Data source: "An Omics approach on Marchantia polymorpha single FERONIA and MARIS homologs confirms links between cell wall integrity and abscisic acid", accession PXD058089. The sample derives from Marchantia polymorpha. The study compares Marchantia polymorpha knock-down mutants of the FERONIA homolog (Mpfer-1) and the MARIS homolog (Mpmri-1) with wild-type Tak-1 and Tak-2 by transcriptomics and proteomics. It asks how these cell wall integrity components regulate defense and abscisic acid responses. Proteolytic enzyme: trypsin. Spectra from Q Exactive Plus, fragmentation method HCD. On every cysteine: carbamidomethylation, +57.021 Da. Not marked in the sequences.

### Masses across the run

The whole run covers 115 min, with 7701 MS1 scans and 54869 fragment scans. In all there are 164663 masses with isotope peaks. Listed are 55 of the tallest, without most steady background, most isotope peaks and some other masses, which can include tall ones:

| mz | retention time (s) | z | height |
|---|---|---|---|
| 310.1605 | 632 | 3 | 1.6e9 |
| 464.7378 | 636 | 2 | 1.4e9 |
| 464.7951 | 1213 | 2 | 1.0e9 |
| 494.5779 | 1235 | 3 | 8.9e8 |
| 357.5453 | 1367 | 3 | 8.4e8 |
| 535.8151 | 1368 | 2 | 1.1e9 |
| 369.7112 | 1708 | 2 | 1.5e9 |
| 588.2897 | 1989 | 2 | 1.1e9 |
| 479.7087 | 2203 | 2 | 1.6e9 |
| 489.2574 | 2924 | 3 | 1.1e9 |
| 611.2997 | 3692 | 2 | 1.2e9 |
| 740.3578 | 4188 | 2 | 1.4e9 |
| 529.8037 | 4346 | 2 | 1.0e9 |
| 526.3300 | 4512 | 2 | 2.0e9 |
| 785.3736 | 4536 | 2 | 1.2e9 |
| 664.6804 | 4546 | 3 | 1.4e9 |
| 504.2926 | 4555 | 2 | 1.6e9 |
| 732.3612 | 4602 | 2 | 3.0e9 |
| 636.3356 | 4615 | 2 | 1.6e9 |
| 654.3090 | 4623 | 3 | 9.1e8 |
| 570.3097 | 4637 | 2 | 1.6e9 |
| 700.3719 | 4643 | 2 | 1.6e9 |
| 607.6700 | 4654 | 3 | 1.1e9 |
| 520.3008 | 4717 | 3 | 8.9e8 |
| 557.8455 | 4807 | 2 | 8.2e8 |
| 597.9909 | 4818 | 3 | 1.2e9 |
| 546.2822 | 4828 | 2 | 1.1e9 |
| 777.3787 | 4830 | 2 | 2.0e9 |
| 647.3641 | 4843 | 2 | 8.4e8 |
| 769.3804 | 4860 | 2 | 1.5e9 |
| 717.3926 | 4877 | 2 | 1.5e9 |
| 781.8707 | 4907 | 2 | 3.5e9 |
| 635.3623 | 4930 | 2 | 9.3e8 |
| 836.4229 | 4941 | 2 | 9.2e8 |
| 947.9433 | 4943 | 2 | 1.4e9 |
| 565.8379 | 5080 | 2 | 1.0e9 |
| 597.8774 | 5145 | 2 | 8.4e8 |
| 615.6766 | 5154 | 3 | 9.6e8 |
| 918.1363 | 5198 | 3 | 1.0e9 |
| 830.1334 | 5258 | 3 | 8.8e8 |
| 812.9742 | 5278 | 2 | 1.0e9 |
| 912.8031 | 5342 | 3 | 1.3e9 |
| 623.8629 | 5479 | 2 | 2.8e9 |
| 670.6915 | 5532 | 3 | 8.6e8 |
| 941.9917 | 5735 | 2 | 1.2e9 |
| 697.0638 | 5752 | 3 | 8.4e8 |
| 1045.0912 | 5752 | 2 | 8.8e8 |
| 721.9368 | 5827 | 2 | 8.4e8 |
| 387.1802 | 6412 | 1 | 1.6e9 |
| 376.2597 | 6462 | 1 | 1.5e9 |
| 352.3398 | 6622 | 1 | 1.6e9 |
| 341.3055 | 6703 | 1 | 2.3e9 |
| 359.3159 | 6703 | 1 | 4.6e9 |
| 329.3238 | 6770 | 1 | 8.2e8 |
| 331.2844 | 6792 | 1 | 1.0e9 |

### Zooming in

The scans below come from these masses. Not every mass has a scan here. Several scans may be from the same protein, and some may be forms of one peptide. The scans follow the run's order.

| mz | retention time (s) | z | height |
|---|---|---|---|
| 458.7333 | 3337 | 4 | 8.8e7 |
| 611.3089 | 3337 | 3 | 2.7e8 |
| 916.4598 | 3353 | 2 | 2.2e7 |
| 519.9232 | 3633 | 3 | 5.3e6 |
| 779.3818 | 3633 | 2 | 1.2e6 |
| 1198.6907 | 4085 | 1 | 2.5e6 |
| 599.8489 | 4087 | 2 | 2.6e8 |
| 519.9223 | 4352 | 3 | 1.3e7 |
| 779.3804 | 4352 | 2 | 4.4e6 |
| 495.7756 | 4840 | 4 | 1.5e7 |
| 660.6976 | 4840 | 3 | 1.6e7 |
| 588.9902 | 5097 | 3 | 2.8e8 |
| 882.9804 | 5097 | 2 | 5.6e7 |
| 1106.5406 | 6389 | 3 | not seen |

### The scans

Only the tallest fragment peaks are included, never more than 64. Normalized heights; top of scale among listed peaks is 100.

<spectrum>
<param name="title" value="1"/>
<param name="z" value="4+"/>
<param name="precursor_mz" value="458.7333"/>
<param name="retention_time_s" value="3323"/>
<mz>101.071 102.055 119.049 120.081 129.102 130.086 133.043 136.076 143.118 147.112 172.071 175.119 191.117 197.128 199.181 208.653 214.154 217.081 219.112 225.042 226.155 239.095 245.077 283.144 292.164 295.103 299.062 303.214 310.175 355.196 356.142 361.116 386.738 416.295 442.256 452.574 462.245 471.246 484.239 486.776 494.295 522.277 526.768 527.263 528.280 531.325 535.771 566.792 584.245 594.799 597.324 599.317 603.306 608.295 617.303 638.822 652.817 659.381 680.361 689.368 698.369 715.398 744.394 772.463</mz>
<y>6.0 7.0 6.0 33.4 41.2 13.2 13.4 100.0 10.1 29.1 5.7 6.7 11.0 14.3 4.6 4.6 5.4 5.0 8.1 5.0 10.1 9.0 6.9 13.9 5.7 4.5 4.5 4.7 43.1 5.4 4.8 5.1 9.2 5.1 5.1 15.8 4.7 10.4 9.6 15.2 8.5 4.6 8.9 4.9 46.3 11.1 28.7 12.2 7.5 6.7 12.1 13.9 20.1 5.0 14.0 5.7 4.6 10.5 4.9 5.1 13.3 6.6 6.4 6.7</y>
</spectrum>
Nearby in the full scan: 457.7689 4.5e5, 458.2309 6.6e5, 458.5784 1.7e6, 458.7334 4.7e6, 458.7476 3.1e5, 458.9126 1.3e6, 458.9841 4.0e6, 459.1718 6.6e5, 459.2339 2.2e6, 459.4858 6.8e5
Interpretation: KPEEITKDEYAAFYK - 99%
From: Histidine kinase/HSP90-like ATPase domain-containing protein (AXG93_4689s1050, A0A176WK91)
Fragment annotation:
147.112	y(1)
310.175	y(2)
528.280	y(4)
599.317	y(5)
226.155	b(2)
355.196	b(3)
484.239	b(4)
597.324	b(5)
698.369	b(6)
471.246	b(8)++
535.771	b(9)++
617.303	b(10)++
652.817	b(11)++
129.102	y(1)-H2O
130.086	y(1)-NH3
292.164	y(2)-H2O
680.361	b(6)-H2O
462.245	b(8)-H2O++
526.768	b(9)-H2O++
527.263	b(9)-NH3++
608.295	b(10)-H2O++
191.117	internal AF-CO
217.081	internal DE-CO
219.112	internal AF
245.077	internal DE
356.142	internal PEE
102.055	immonium E
120.081	immonium F
136.076	immonium Y
Probably mixed in: QLCAELQDLKR/3 at m/z 458.58, with y(1) 175.119, y(2) 303.214, y(3) 416.295, y(4) 531.325, y(5) 659.381, y(6) 772.463

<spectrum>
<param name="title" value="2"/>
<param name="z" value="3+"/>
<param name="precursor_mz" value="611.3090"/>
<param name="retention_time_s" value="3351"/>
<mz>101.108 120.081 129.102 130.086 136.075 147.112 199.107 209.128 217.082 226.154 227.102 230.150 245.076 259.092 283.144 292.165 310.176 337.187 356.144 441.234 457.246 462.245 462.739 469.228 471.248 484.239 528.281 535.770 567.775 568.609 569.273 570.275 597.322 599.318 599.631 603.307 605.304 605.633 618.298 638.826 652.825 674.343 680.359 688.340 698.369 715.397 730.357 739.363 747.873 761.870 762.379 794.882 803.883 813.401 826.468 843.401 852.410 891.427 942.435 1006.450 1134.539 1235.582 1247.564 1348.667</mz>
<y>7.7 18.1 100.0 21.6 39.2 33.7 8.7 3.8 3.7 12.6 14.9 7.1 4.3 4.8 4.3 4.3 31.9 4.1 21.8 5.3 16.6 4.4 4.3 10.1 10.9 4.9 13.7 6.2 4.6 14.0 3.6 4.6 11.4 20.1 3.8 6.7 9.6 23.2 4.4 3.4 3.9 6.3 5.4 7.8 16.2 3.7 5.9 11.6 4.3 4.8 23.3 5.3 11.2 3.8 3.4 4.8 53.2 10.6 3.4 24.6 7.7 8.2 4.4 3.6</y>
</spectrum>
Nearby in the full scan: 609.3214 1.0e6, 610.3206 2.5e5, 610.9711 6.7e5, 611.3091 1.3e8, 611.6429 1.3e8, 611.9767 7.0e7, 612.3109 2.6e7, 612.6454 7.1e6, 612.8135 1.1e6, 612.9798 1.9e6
The same neutral mass as scan 1, in a different charge state and at about the same time. Recurring here: that scan's b(6), b(8)++, b(9)++, b(11)++, y(1), y(2), y(4) and y(5).
Interpretation: KPEEITKDEYAAFYK - 99%
From: Histidine kinase/HSP90-like ATPase domain-containing protein (AXG93_4689s1050, A0A176WK91)
Fragment annotation:
147.112	y(1)
310.176	y(2)
457.246	y(3)
528.281	y(4)
599.318	y(5)
762.379	y(6)
891.427	y(7)
1006.450	y(8)
1134.539	y(9)
567.775	y(9)++
1235.582	y(10)
618.298	y(10)++
1348.667	y(11)
739.363	y(12)++
803.883	y(13)++
852.410	y(14)++
568.609	y(14)+++
226.154	b(2)
484.239	b(4)
597.322	b(5)
698.369	b(6)
826.468	b(7)
471.248	b(8)++
535.770	b(9)++
652.825	b(11)++
688.340	b(12)++
761.870	b(13)++
843.401	b(14)++
129.102	y(1)-H2O
130.086	y(1)-NH3
292.165	y(2)-H2O
730.357	y(12)-H2O++
794.882	y(13)-H2O++
209.128	b(2)-NH3
337.187	b(3)-H2O
680.359	b(6)-H2O
462.245	b(8)-H2O++
462.739	b(8)-NH3++
101.108	a(1)
605.304	precursor-H2O+++
605.633	precursor-NH3+++
199.107	internal PE-CO
217.082	internal DE-CO
227.102	internal PE
230.150	internal TK
245.076	internal DE
259.092	internal EE
356.144	internal PEE
469.228	internal PEEI
570.275	internal PEEIT
120.081	immonium F
136.075	immonium Y

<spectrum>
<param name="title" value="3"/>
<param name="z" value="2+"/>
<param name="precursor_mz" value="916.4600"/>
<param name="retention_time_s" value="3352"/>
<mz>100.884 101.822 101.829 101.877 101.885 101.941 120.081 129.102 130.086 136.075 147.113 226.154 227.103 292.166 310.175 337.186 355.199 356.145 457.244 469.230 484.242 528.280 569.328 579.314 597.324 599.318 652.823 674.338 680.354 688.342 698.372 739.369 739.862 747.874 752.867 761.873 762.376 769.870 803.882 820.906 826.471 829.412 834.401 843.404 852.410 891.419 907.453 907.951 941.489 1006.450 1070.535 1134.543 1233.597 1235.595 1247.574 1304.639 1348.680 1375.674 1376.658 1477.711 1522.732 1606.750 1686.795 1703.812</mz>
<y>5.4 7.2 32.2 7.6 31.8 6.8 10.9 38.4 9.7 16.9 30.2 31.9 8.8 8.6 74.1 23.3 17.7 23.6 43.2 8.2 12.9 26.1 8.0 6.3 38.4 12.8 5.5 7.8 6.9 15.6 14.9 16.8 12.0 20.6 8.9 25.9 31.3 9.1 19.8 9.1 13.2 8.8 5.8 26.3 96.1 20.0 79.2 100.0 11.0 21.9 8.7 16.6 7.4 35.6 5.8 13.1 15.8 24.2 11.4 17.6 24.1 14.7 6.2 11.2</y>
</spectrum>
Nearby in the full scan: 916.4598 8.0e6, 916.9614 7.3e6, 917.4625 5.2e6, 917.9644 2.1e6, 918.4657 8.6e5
Same neutral mass as scan 2, in a different charge state and at about the same time. Recurring here: that scan's y(7), y(8), y(9), y(10), y(11), y(12)++, y(13)++ and y(14)++.
Interpretation: KPEEITKDEYAAFYK - 99%
From: Histidine kinase/HSP90-like ATPase domain-containing protein (AXG93_4689s1050, A0A176WK91)
Fragment annotation:
147.113	y(1)
310.175	y(2)
457.244	y(3)
528.280	y(4)
599.318	y(5)
762.376	y(6)
891.419	y(7)
1006.450	y(8)
1134.543	y(9)
1235.595	y(10)
1348.680	y(11)
1477.711	y(12)
739.369	y(12)++
1606.750	y(13)
803.882	y(13)++
1703.812	y(14)
852.410	y(14)++
226.154	b(2)
355.199	b(3)
484.242	b(4)
597.324	b(5)
698.372	b(6)
826.471	b(7)
941.489	b(8)
1070.535	b(9)
1233.597	b(10)
1304.639	b(11)
652.823	b(11)++
1375.674	b(12)
688.342	b(12)++
1522.732	b(13)
761.873	b(13)++
843.404	b(14)++
129.102	y(1)-H2O
130.086	y(1)-NH3
292.166	y(2)-H2O
1686.795	y(14)-NH3
337.186	b(3)-H2O
579.314	b(5)-H2O
680.354	b(6)-H2O
752.867	b(13)-H2O++
834.401	b(14)-H2O++
569.328	a(5)
907.453	precursor-H2O++
907.951	precursor-NH3++
227.103	internal PE
356.145	internal PEE
469.230	internal PEEI
120.081	immonium F
136.075	immonium Y

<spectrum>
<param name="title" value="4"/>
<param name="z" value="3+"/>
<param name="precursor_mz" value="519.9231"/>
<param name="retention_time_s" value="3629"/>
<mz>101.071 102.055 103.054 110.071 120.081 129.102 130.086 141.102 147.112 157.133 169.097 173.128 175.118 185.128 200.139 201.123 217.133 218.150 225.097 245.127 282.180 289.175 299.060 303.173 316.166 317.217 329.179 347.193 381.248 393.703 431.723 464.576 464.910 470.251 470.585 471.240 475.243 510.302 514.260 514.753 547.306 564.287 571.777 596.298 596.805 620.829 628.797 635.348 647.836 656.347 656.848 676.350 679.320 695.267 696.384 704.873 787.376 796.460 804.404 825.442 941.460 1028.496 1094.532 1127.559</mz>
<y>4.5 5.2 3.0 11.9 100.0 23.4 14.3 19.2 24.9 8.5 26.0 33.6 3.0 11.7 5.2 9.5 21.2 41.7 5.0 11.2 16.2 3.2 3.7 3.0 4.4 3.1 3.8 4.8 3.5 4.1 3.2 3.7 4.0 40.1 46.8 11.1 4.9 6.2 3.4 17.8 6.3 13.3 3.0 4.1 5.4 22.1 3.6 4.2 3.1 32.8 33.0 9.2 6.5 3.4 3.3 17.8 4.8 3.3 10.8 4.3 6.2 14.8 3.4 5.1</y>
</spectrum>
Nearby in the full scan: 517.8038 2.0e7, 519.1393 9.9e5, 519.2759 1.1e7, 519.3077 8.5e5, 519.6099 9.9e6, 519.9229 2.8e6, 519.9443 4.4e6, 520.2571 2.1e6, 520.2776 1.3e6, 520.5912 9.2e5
Interpretation: SLTNDWEEHLSVK - 90%
From: a variant or close relative of Histidine kinase/HSP90-like ATPase domain-containing protein (AXG93_4689s1050, A0A176WK91)
Fragment annotation:
147.112	y(1)
514.260	y(8)++
571.777	y(9)++
628.797	y(10)++
679.320	y(11)++
201.123	b(2)
129.102	y(1)-H2O
130.086	y(1)-NH3
173.128	a(2)
102.055	immonium E
110.071	immonium H
Probably mixed in: FPALVSHQESLEAK/3 at m/z 519.28, with y(2) 218.150, b(2) 245.127, b(3) 316.166, y(3) 347.193, y(5) 547.306, y(6) 676.350, y(7) 804.404, y(8) 941.460, y(9) 1028.496, y(10) 1127.559

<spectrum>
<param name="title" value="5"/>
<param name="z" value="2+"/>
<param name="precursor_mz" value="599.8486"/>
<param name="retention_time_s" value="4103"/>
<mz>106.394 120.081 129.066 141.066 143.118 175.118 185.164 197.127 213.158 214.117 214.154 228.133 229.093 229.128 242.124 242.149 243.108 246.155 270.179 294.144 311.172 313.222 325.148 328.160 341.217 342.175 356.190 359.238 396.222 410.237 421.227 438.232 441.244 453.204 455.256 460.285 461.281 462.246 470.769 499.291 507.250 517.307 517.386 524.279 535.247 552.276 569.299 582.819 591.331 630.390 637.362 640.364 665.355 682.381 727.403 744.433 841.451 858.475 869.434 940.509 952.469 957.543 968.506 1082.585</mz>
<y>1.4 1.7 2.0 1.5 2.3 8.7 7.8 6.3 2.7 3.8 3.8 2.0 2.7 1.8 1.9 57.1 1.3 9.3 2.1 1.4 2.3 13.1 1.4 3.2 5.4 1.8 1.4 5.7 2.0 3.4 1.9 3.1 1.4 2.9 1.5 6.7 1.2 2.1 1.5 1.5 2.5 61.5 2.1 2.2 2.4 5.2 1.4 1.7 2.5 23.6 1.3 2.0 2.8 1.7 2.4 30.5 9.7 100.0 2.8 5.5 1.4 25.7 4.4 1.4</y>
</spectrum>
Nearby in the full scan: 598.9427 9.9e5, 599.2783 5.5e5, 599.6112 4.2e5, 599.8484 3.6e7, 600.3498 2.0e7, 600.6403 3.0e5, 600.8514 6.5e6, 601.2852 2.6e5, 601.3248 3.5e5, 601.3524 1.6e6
Interpretation: AGLVNNLGTIAR - 99%
From: Histidine kinase/HSP90-like ATPase domain-containing protein (AXG93_4689s1050, A0A176WK91)
Fragment annotation:
175.118	y(1)
246.155	y(2)
359.238	y(3)
460.285	y(4)
517.307	y(5)
630.390	y(6)
744.433	y(7)
858.475	y(8)
957.543	y(9)
129.066	b(2)
242.149	b(3)
341.217	b(4)
455.256	b(5)
569.299	b(6)
682.381	b(7)
229.128	y(2)-NH3
499.291	y(5)-H2O
727.403	y(7)-NH3
841.451	y(8)-NH3
421.227	y(8)-NH3++
940.509	y(9)-NH3
438.232	b(5)-NH3
552.276	b(6)-NH3
665.355	b(7)-NH3
214.154	a(3)
313.222	a(4)
591.331	precursor-NH3++
185.164	internal LV-CO
213.158	internal LV
214.117	internal VN
228.133	internal NL
229.093	internal NN
270.179	internal GLV
328.160	internal VNN
342.175	internal NNL
441.244	internal LVNN

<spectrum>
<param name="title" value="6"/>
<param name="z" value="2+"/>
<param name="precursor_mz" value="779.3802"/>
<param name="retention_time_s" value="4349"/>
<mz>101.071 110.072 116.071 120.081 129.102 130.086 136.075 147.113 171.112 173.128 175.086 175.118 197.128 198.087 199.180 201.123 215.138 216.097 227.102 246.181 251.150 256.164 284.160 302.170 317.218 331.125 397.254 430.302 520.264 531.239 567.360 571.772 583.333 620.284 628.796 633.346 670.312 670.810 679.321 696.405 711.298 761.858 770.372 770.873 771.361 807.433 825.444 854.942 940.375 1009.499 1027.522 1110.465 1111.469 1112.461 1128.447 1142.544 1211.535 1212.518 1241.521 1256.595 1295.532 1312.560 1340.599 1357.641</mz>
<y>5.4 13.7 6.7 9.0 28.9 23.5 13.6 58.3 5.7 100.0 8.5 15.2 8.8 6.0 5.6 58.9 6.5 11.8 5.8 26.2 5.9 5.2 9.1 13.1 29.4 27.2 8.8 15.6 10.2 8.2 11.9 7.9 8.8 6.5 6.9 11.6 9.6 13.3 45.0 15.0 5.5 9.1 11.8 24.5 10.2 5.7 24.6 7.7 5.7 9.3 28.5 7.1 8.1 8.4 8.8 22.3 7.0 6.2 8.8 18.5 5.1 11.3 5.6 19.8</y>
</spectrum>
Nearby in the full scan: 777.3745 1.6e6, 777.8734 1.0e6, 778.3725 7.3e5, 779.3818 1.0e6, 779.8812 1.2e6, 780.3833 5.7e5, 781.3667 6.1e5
Same neutral mass as scan 4, in a different charge state, but 12 min later. The peaks in common include scan 4's b(2), y(1), y(9)++, y(10)++ and y(11)++.
Interpretation: SLTNDWEEHLSVK - 99%
From: a variant or close relative of Histidine kinase/HSP90-like ATPase domain-containing protein (AXG93_4689s1050, A0A176WK91)
Fragment annotation:
147.113	y(1)
246.181	y(2)
1027.522	y(8)
1142.544	y(9)
571.772	y(9)++
1256.595	y(10)
628.796	y(10)++
1357.641	y(11)
679.321	y(11)++
201.123	b(2)
302.170	b(3)
531.239	b(5)
1112.461	b(9)
129.102	y(1)-H2O
130.086	y(1)-NH3
1009.499	y(8)-H2O
620.284	y(10)-NH3++
1340.599	y(11)-NH3
670.312	y(11)-H2O++
670.810	y(11)-NH3++
284.160	b(3)-H2O
173.128	a(2)
770.372	precursor-H2O++
770.873	precursor-NH3++
197.128	internal LT-H2O
198.087	internal TN-H2O
215.138	internal LT
216.097	internal TN
251.150	internal HL
331.125	internal TND
110.072	immonium H

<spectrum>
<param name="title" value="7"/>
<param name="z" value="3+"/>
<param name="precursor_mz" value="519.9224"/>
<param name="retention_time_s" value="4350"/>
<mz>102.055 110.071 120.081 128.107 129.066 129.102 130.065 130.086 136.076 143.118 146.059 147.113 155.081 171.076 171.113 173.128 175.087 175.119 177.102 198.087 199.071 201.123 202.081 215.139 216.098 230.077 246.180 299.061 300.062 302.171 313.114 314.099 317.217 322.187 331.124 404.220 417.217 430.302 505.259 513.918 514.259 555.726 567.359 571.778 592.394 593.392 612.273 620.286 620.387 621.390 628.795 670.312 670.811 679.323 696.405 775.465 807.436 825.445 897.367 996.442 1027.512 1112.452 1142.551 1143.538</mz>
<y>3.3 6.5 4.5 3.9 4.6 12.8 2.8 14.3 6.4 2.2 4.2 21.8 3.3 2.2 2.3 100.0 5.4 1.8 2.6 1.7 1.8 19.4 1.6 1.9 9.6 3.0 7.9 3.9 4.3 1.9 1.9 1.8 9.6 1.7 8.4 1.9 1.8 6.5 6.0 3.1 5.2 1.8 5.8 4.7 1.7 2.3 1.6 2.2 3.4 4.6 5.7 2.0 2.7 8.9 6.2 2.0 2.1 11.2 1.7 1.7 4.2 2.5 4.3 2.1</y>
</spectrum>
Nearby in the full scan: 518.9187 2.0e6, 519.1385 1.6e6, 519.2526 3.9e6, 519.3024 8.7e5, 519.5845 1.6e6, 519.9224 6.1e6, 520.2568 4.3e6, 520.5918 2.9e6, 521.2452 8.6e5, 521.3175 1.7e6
The same neutral mass as scan 6, in a different charge state and at about the same time. Recurring here: that scan's b(9), y(1), y(2), y(8), y(9), y(9)++, y(10)++ and y(11)++.
Interpretation: SLTNDWEEHLSVK - 99%
From: a variant or close relative of Histidine kinase/HSP90-like ATPase domain-containing protein (AXG93_4689s1050, A0A176WK91)
Fragment annotation:
147.113	y(1)
246.180	y(2)
1027.512	y(8)
514.259	y(8)++
1142.551	y(9)
571.778	y(9)++
628.795	y(10)++
679.323	y(11)++
201.123	b(2)
302.171	b(3)
1112.452	b(9)
129.102	y(1)-H2O
130.086	y(1)-NH3
215.139	y(4)-NH3++
505.259	y(8)-H2O++
620.286	y(10)-NH3++
670.312	y(11)-H2O++
670.811	y(11)-NH3++
173.128	a(2)
513.918	precursor-H2O+++
198.087	internal TN-H2O
202.081	internal ND-CO
216.098	internal TN
230.077	internal ND
313.114	internal TND-H2O
331.124	internal TND
102.055	immonium E
110.071	immonium H

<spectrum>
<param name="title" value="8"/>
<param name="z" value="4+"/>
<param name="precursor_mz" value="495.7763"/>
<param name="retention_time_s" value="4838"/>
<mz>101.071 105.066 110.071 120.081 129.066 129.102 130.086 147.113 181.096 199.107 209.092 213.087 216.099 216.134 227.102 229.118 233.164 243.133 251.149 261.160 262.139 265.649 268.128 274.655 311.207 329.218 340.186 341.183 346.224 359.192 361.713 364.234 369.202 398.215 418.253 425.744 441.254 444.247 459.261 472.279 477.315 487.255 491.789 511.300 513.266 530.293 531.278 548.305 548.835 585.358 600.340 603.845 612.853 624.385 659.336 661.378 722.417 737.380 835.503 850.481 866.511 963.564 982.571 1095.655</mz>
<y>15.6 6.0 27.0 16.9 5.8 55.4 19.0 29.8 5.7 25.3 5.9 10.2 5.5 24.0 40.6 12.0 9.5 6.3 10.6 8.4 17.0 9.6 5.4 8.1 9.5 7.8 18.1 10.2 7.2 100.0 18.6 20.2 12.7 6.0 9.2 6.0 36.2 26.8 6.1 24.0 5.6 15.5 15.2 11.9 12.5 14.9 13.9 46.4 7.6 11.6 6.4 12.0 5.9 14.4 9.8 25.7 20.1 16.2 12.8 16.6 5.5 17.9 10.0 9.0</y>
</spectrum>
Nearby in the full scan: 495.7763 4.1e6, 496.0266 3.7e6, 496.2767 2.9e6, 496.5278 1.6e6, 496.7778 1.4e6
Interpretation: SKLDSQPELFIHIIPDK - 99%
From: Histidine kinase/HSP90-like ATPase domain-containing protein (AXG93_4689s1050, A0A176WK91)
Fragment annotation:
147.113	y(1)
262.139	y(2)
359.192	y(3)
472.279	y(4)
585.358	y(5)
722.417	y(6)
361.713	y(6)++
835.503	y(7)
418.253	y(7)++
982.571	y(8)
491.789	y(8)++
1095.655	y(9)
612.853	y(10)++
661.378	y(11)++
441.254	y(11)+++
216.134	b(2)
329.218	b(3)
444.247	b(4)
531.278	b(5)
659.336	b(6)
129.102	y(1)-H2O
130.086	y(1)-NH3
341.183	y(3)-H2O
603.845	y(10)-H2O++
199.107	b(2)-NH3
311.207	b(3)-H2O
513.266	b(5)-H2O
209.092	internal PE-H2O
213.087	internal PD
216.099	internal SQ
227.102	internal PE
229.118	internal LD
233.164	internal LF-CO
243.133	internal EL
251.149	internal IH
261.160	internal LF
340.186	internal PEL
364.234	internal IHI
398.215	internal FIH
477.315	internal IHII
487.255	internal PELF
511.300	internal LFIH
600.340	internal PELFI
101.071	immonium Q
110.071	immonium H
120.081	immonium F

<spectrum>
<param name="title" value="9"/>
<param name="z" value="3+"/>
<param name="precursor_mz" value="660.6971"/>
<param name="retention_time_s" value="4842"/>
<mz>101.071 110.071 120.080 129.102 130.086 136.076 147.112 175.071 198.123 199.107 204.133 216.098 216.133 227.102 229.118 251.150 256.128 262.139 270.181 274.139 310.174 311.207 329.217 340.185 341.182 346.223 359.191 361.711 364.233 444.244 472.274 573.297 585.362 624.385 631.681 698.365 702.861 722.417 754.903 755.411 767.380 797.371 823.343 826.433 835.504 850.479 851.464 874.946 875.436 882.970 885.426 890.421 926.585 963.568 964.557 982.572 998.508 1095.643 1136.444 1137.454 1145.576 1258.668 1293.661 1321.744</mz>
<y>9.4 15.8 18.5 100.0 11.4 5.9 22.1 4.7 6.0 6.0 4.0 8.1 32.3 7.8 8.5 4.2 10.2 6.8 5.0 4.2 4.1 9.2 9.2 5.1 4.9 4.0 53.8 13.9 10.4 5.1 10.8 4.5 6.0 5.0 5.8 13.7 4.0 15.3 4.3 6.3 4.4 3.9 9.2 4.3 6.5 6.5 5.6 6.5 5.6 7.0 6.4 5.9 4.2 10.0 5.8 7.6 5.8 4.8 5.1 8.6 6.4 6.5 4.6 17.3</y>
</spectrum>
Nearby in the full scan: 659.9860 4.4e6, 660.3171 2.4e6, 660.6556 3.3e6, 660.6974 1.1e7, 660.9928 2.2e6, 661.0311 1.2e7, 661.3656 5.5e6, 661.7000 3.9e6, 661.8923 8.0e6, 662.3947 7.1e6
Same neutral mass as scan 8, in a different charge state and at about the same time. Shared peaks include that scan's y(3), y(4), y(5), y(6), y(6)++, y(7), y(8) and y(9).
Interpretation: SKLDSQPELFIHIIPDK - 99%
From: Histidine kinase/HSP90-like ATPase domain-containing protein (AXG93_4689s1050, A0A176WK91)
Fragment annotation:
147.112	y(1)
262.139	y(2)
359.191	y(3)
472.274	y(4)
585.362	y(5)
722.417	y(6)
361.711	y(6)++
835.504	y(7)
982.572	y(8)
1095.643	y(9)
1321.744	y(11)
826.433	y(14)++
882.970	y(15)++
631.681	y(16)+++
216.133	b(2)
329.217	b(3)
444.244	b(4)
885.426	b(8)
998.508	b(9)
1145.576	b(10)
573.297	b(10)++
1258.668	b(11)
698.365	b(12)++
754.903	b(13)++
129.102	y(1)-H2O
130.086	y(1)-NH3
341.182	y(3)-H2O
964.557	y(8)-H2O
198.123	b(2)-H2O
199.107	b(2)-NH3
311.207	b(3)-H2O
851.464	b(15)-NH3++
216.098	internal SQ
227.102	internal PE
229.118	internal LD
251.150	internal IH
340.185	internal PEL
364.233	internal IHI
101.071	immonium Q
110.071	immonium H
120.080	immonium F
755.411	b(13)++ isotope

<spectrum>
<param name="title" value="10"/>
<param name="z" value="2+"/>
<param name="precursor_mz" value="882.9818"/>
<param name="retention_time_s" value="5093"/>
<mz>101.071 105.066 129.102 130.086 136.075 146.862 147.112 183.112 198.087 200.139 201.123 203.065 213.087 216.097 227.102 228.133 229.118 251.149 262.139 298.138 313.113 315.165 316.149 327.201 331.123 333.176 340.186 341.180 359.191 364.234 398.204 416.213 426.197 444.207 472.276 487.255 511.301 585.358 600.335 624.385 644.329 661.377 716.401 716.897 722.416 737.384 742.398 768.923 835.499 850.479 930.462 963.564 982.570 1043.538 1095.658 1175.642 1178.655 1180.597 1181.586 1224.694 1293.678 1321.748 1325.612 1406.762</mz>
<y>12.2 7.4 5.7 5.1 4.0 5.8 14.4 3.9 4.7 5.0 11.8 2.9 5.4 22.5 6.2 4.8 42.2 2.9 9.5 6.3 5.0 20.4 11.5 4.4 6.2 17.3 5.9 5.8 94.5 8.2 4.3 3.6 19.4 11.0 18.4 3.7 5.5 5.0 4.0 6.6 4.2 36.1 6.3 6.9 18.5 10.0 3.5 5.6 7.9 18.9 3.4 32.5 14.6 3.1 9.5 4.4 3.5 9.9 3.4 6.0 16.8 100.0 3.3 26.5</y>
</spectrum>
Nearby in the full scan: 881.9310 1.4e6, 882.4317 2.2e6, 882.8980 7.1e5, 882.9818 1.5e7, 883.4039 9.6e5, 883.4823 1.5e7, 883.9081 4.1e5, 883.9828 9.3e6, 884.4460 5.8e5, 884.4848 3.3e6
Compared with scan 9, the neutral mass is about 215.12 Da lighter. Recurring here: scan 9's y(3), y(4), y(5), y(6), y(7), y(8), y(9) and y(11). Shifted by that mass: that scan's b(4) to 229.118 (b(2) here), b(10) to 930.462 (b(8) here), b(11) to 1043.538 (b(9) here).
Interpretation: LDSQPELFIHIIPDK - 99%
From: Histidine kinase/HSP90-like ATPase domain-containing protein (AXG93_4689s1050, A0A176WK91)
Fragment annotation:
147.112	y(1)
262.139	y(2)
359.191	y(3)
472.276	y(4)
585.358	y(5)
722.416	y(6)
835.499	y(7)
982.570	y(8)
1095.658	y(9)
1224.694	y(10)
1321.748	y(11)
661.377	y(11)++
768.923	y(13)++
229.118	b(2)
316.149	b(3)
444.207	b(4)
930.462	b(8)
1043.538	b(9)
1180.597	b(10)
1293.678	b(11)
1406.762	b(12)
129.102	y(1)-H2O
130.086	y(1)-NH3
341.180	y(3)-H2O
716.401	y(12)-H2O++
716.897	y(12)-NH3++
298.138	b(3)-H2O
426.197	b(4)-H2O
201.123	a(2)
416.213	a(4)
198.087	internal SQ-H2O
203.065	internal DS
213.087	internal PD
216.097	internal SQ
227.102	internal PE
251.149	internal IH
313.113	internal DSQ-H2O
331.123	internal DSQ
340.186	internal PEL
364.234	internal IHI
487.255	internal PELF
511.301	internal LFIH
600.335	internal PELFI
101.071	immonium Q

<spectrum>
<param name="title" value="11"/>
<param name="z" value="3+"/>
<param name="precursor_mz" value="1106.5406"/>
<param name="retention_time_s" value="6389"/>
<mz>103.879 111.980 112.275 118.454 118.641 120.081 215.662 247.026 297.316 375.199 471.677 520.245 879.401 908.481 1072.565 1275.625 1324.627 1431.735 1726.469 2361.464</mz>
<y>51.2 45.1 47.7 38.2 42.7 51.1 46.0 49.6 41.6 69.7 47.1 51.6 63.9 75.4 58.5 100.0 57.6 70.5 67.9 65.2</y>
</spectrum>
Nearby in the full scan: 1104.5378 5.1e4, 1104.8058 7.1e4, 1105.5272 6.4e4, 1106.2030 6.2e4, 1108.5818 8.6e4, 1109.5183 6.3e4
Interpretation: EFM(+15.99)EALAAGADVSMIGQFGVGFYSAYLVAER picked at isotope +2 - 40%; EFMEALAAGADVSM(+15.99)IGQFGVGFYSAYLVAER picked at isotope +2 - 20%
From: Histidine kinase/HSP90-like ATPase domain-containing protein (AXG93_4689s1050, A0A176WK91), if the peptide is right
Fragment annotation, assuming the first:
375.199	y(3)
908.481	y(8)
1275.625	y(11)
1431.735	y(13)
879.401	b(8)
120.081	immonium F

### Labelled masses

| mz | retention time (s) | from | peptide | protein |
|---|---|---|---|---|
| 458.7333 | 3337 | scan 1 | KPEEITKDEYAAFYK | Histidine kinase/HSP90-like ATPase domain-containing protein (A0A176WK91) |
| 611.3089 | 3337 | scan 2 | KPEEITKDEYAAFYK | Histidine kinase/HSP90-like ATPase domain-containing protein (A0A176WK91) |
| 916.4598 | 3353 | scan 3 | KPEEITKDEYAAFYK | Histidine kinase/HSP90-like ATPase domain-containing protein (A0A176WK91) |
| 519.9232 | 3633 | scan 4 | SLTNDWEEHLSVK | a variant or close relative of Histidine kinase/HSP90-like ATPase domain-containing protein (A0A176WK91) |
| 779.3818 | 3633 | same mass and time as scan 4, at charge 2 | SLTNDWEEHLSVK | a variant or close relative of Histidine kinase/HSP90-like ATPase domain-containing protein (A0A176WK91) |
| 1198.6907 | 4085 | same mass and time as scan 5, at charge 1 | AGLVNNLGTIAR | Histidine kinase/HSP90-like ATPase domain-containing protein (A0A176WK91) |
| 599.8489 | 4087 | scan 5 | AGLVNNLGTIAR | Histidine kinase/HSP90-like ATPase domain-containing protein (A0A176WK91) |
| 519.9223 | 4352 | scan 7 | SLTNDWEEHLSVK | a variant or close relative of Histidine kinase/HSP90-like ATPase domain-containing protein (A0A176WK91) |
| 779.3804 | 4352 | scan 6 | SLTNDWEEHLSVK | a variant or close relative of Histidine kinase/HSP90-like ATPase domain-containing protein (A0A176WK91) |
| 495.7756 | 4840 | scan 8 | SKLDSQPELFIHIIPDK | Histidine kinase/HSP90-like ATPase domain-containing protein (A0A176WK91) |
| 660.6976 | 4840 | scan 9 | SKLDSQPELFIHIIPDK | Histidine kinase/HSP90-like ATPase domain-containing protein (A0A176WK91) |
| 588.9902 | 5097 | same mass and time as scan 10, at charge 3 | LDSQPELFIHIIPDK | Histidine kinase/HSP90-like ATPase domain-containing protein (A0A176WK91) |
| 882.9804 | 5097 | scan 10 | LDSQPELFIHIIPDK | Histidine kinase/HSP90-like ATPase domain-containing protein (A0A176WK91) |
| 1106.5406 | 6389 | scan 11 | EFM(+15.99)EALAAGADVSMIGQFGVGFYSAYLVAER picked at isotope +2 (only a guess) | Histidine kinase/HSP90-like ATPase domain-containing protein (A0A176WK91), if the peptide is right |

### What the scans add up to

- Scans 1, 2, 3, 4, 5, 6, 7, 8, 9 and 10: 5 peptides of Histidine kinase/HSP90-like ATPase domain-containing protein (AXG93_4689s1050, A0A176WK91) or of its close relatives. Scan 11 may belong here too.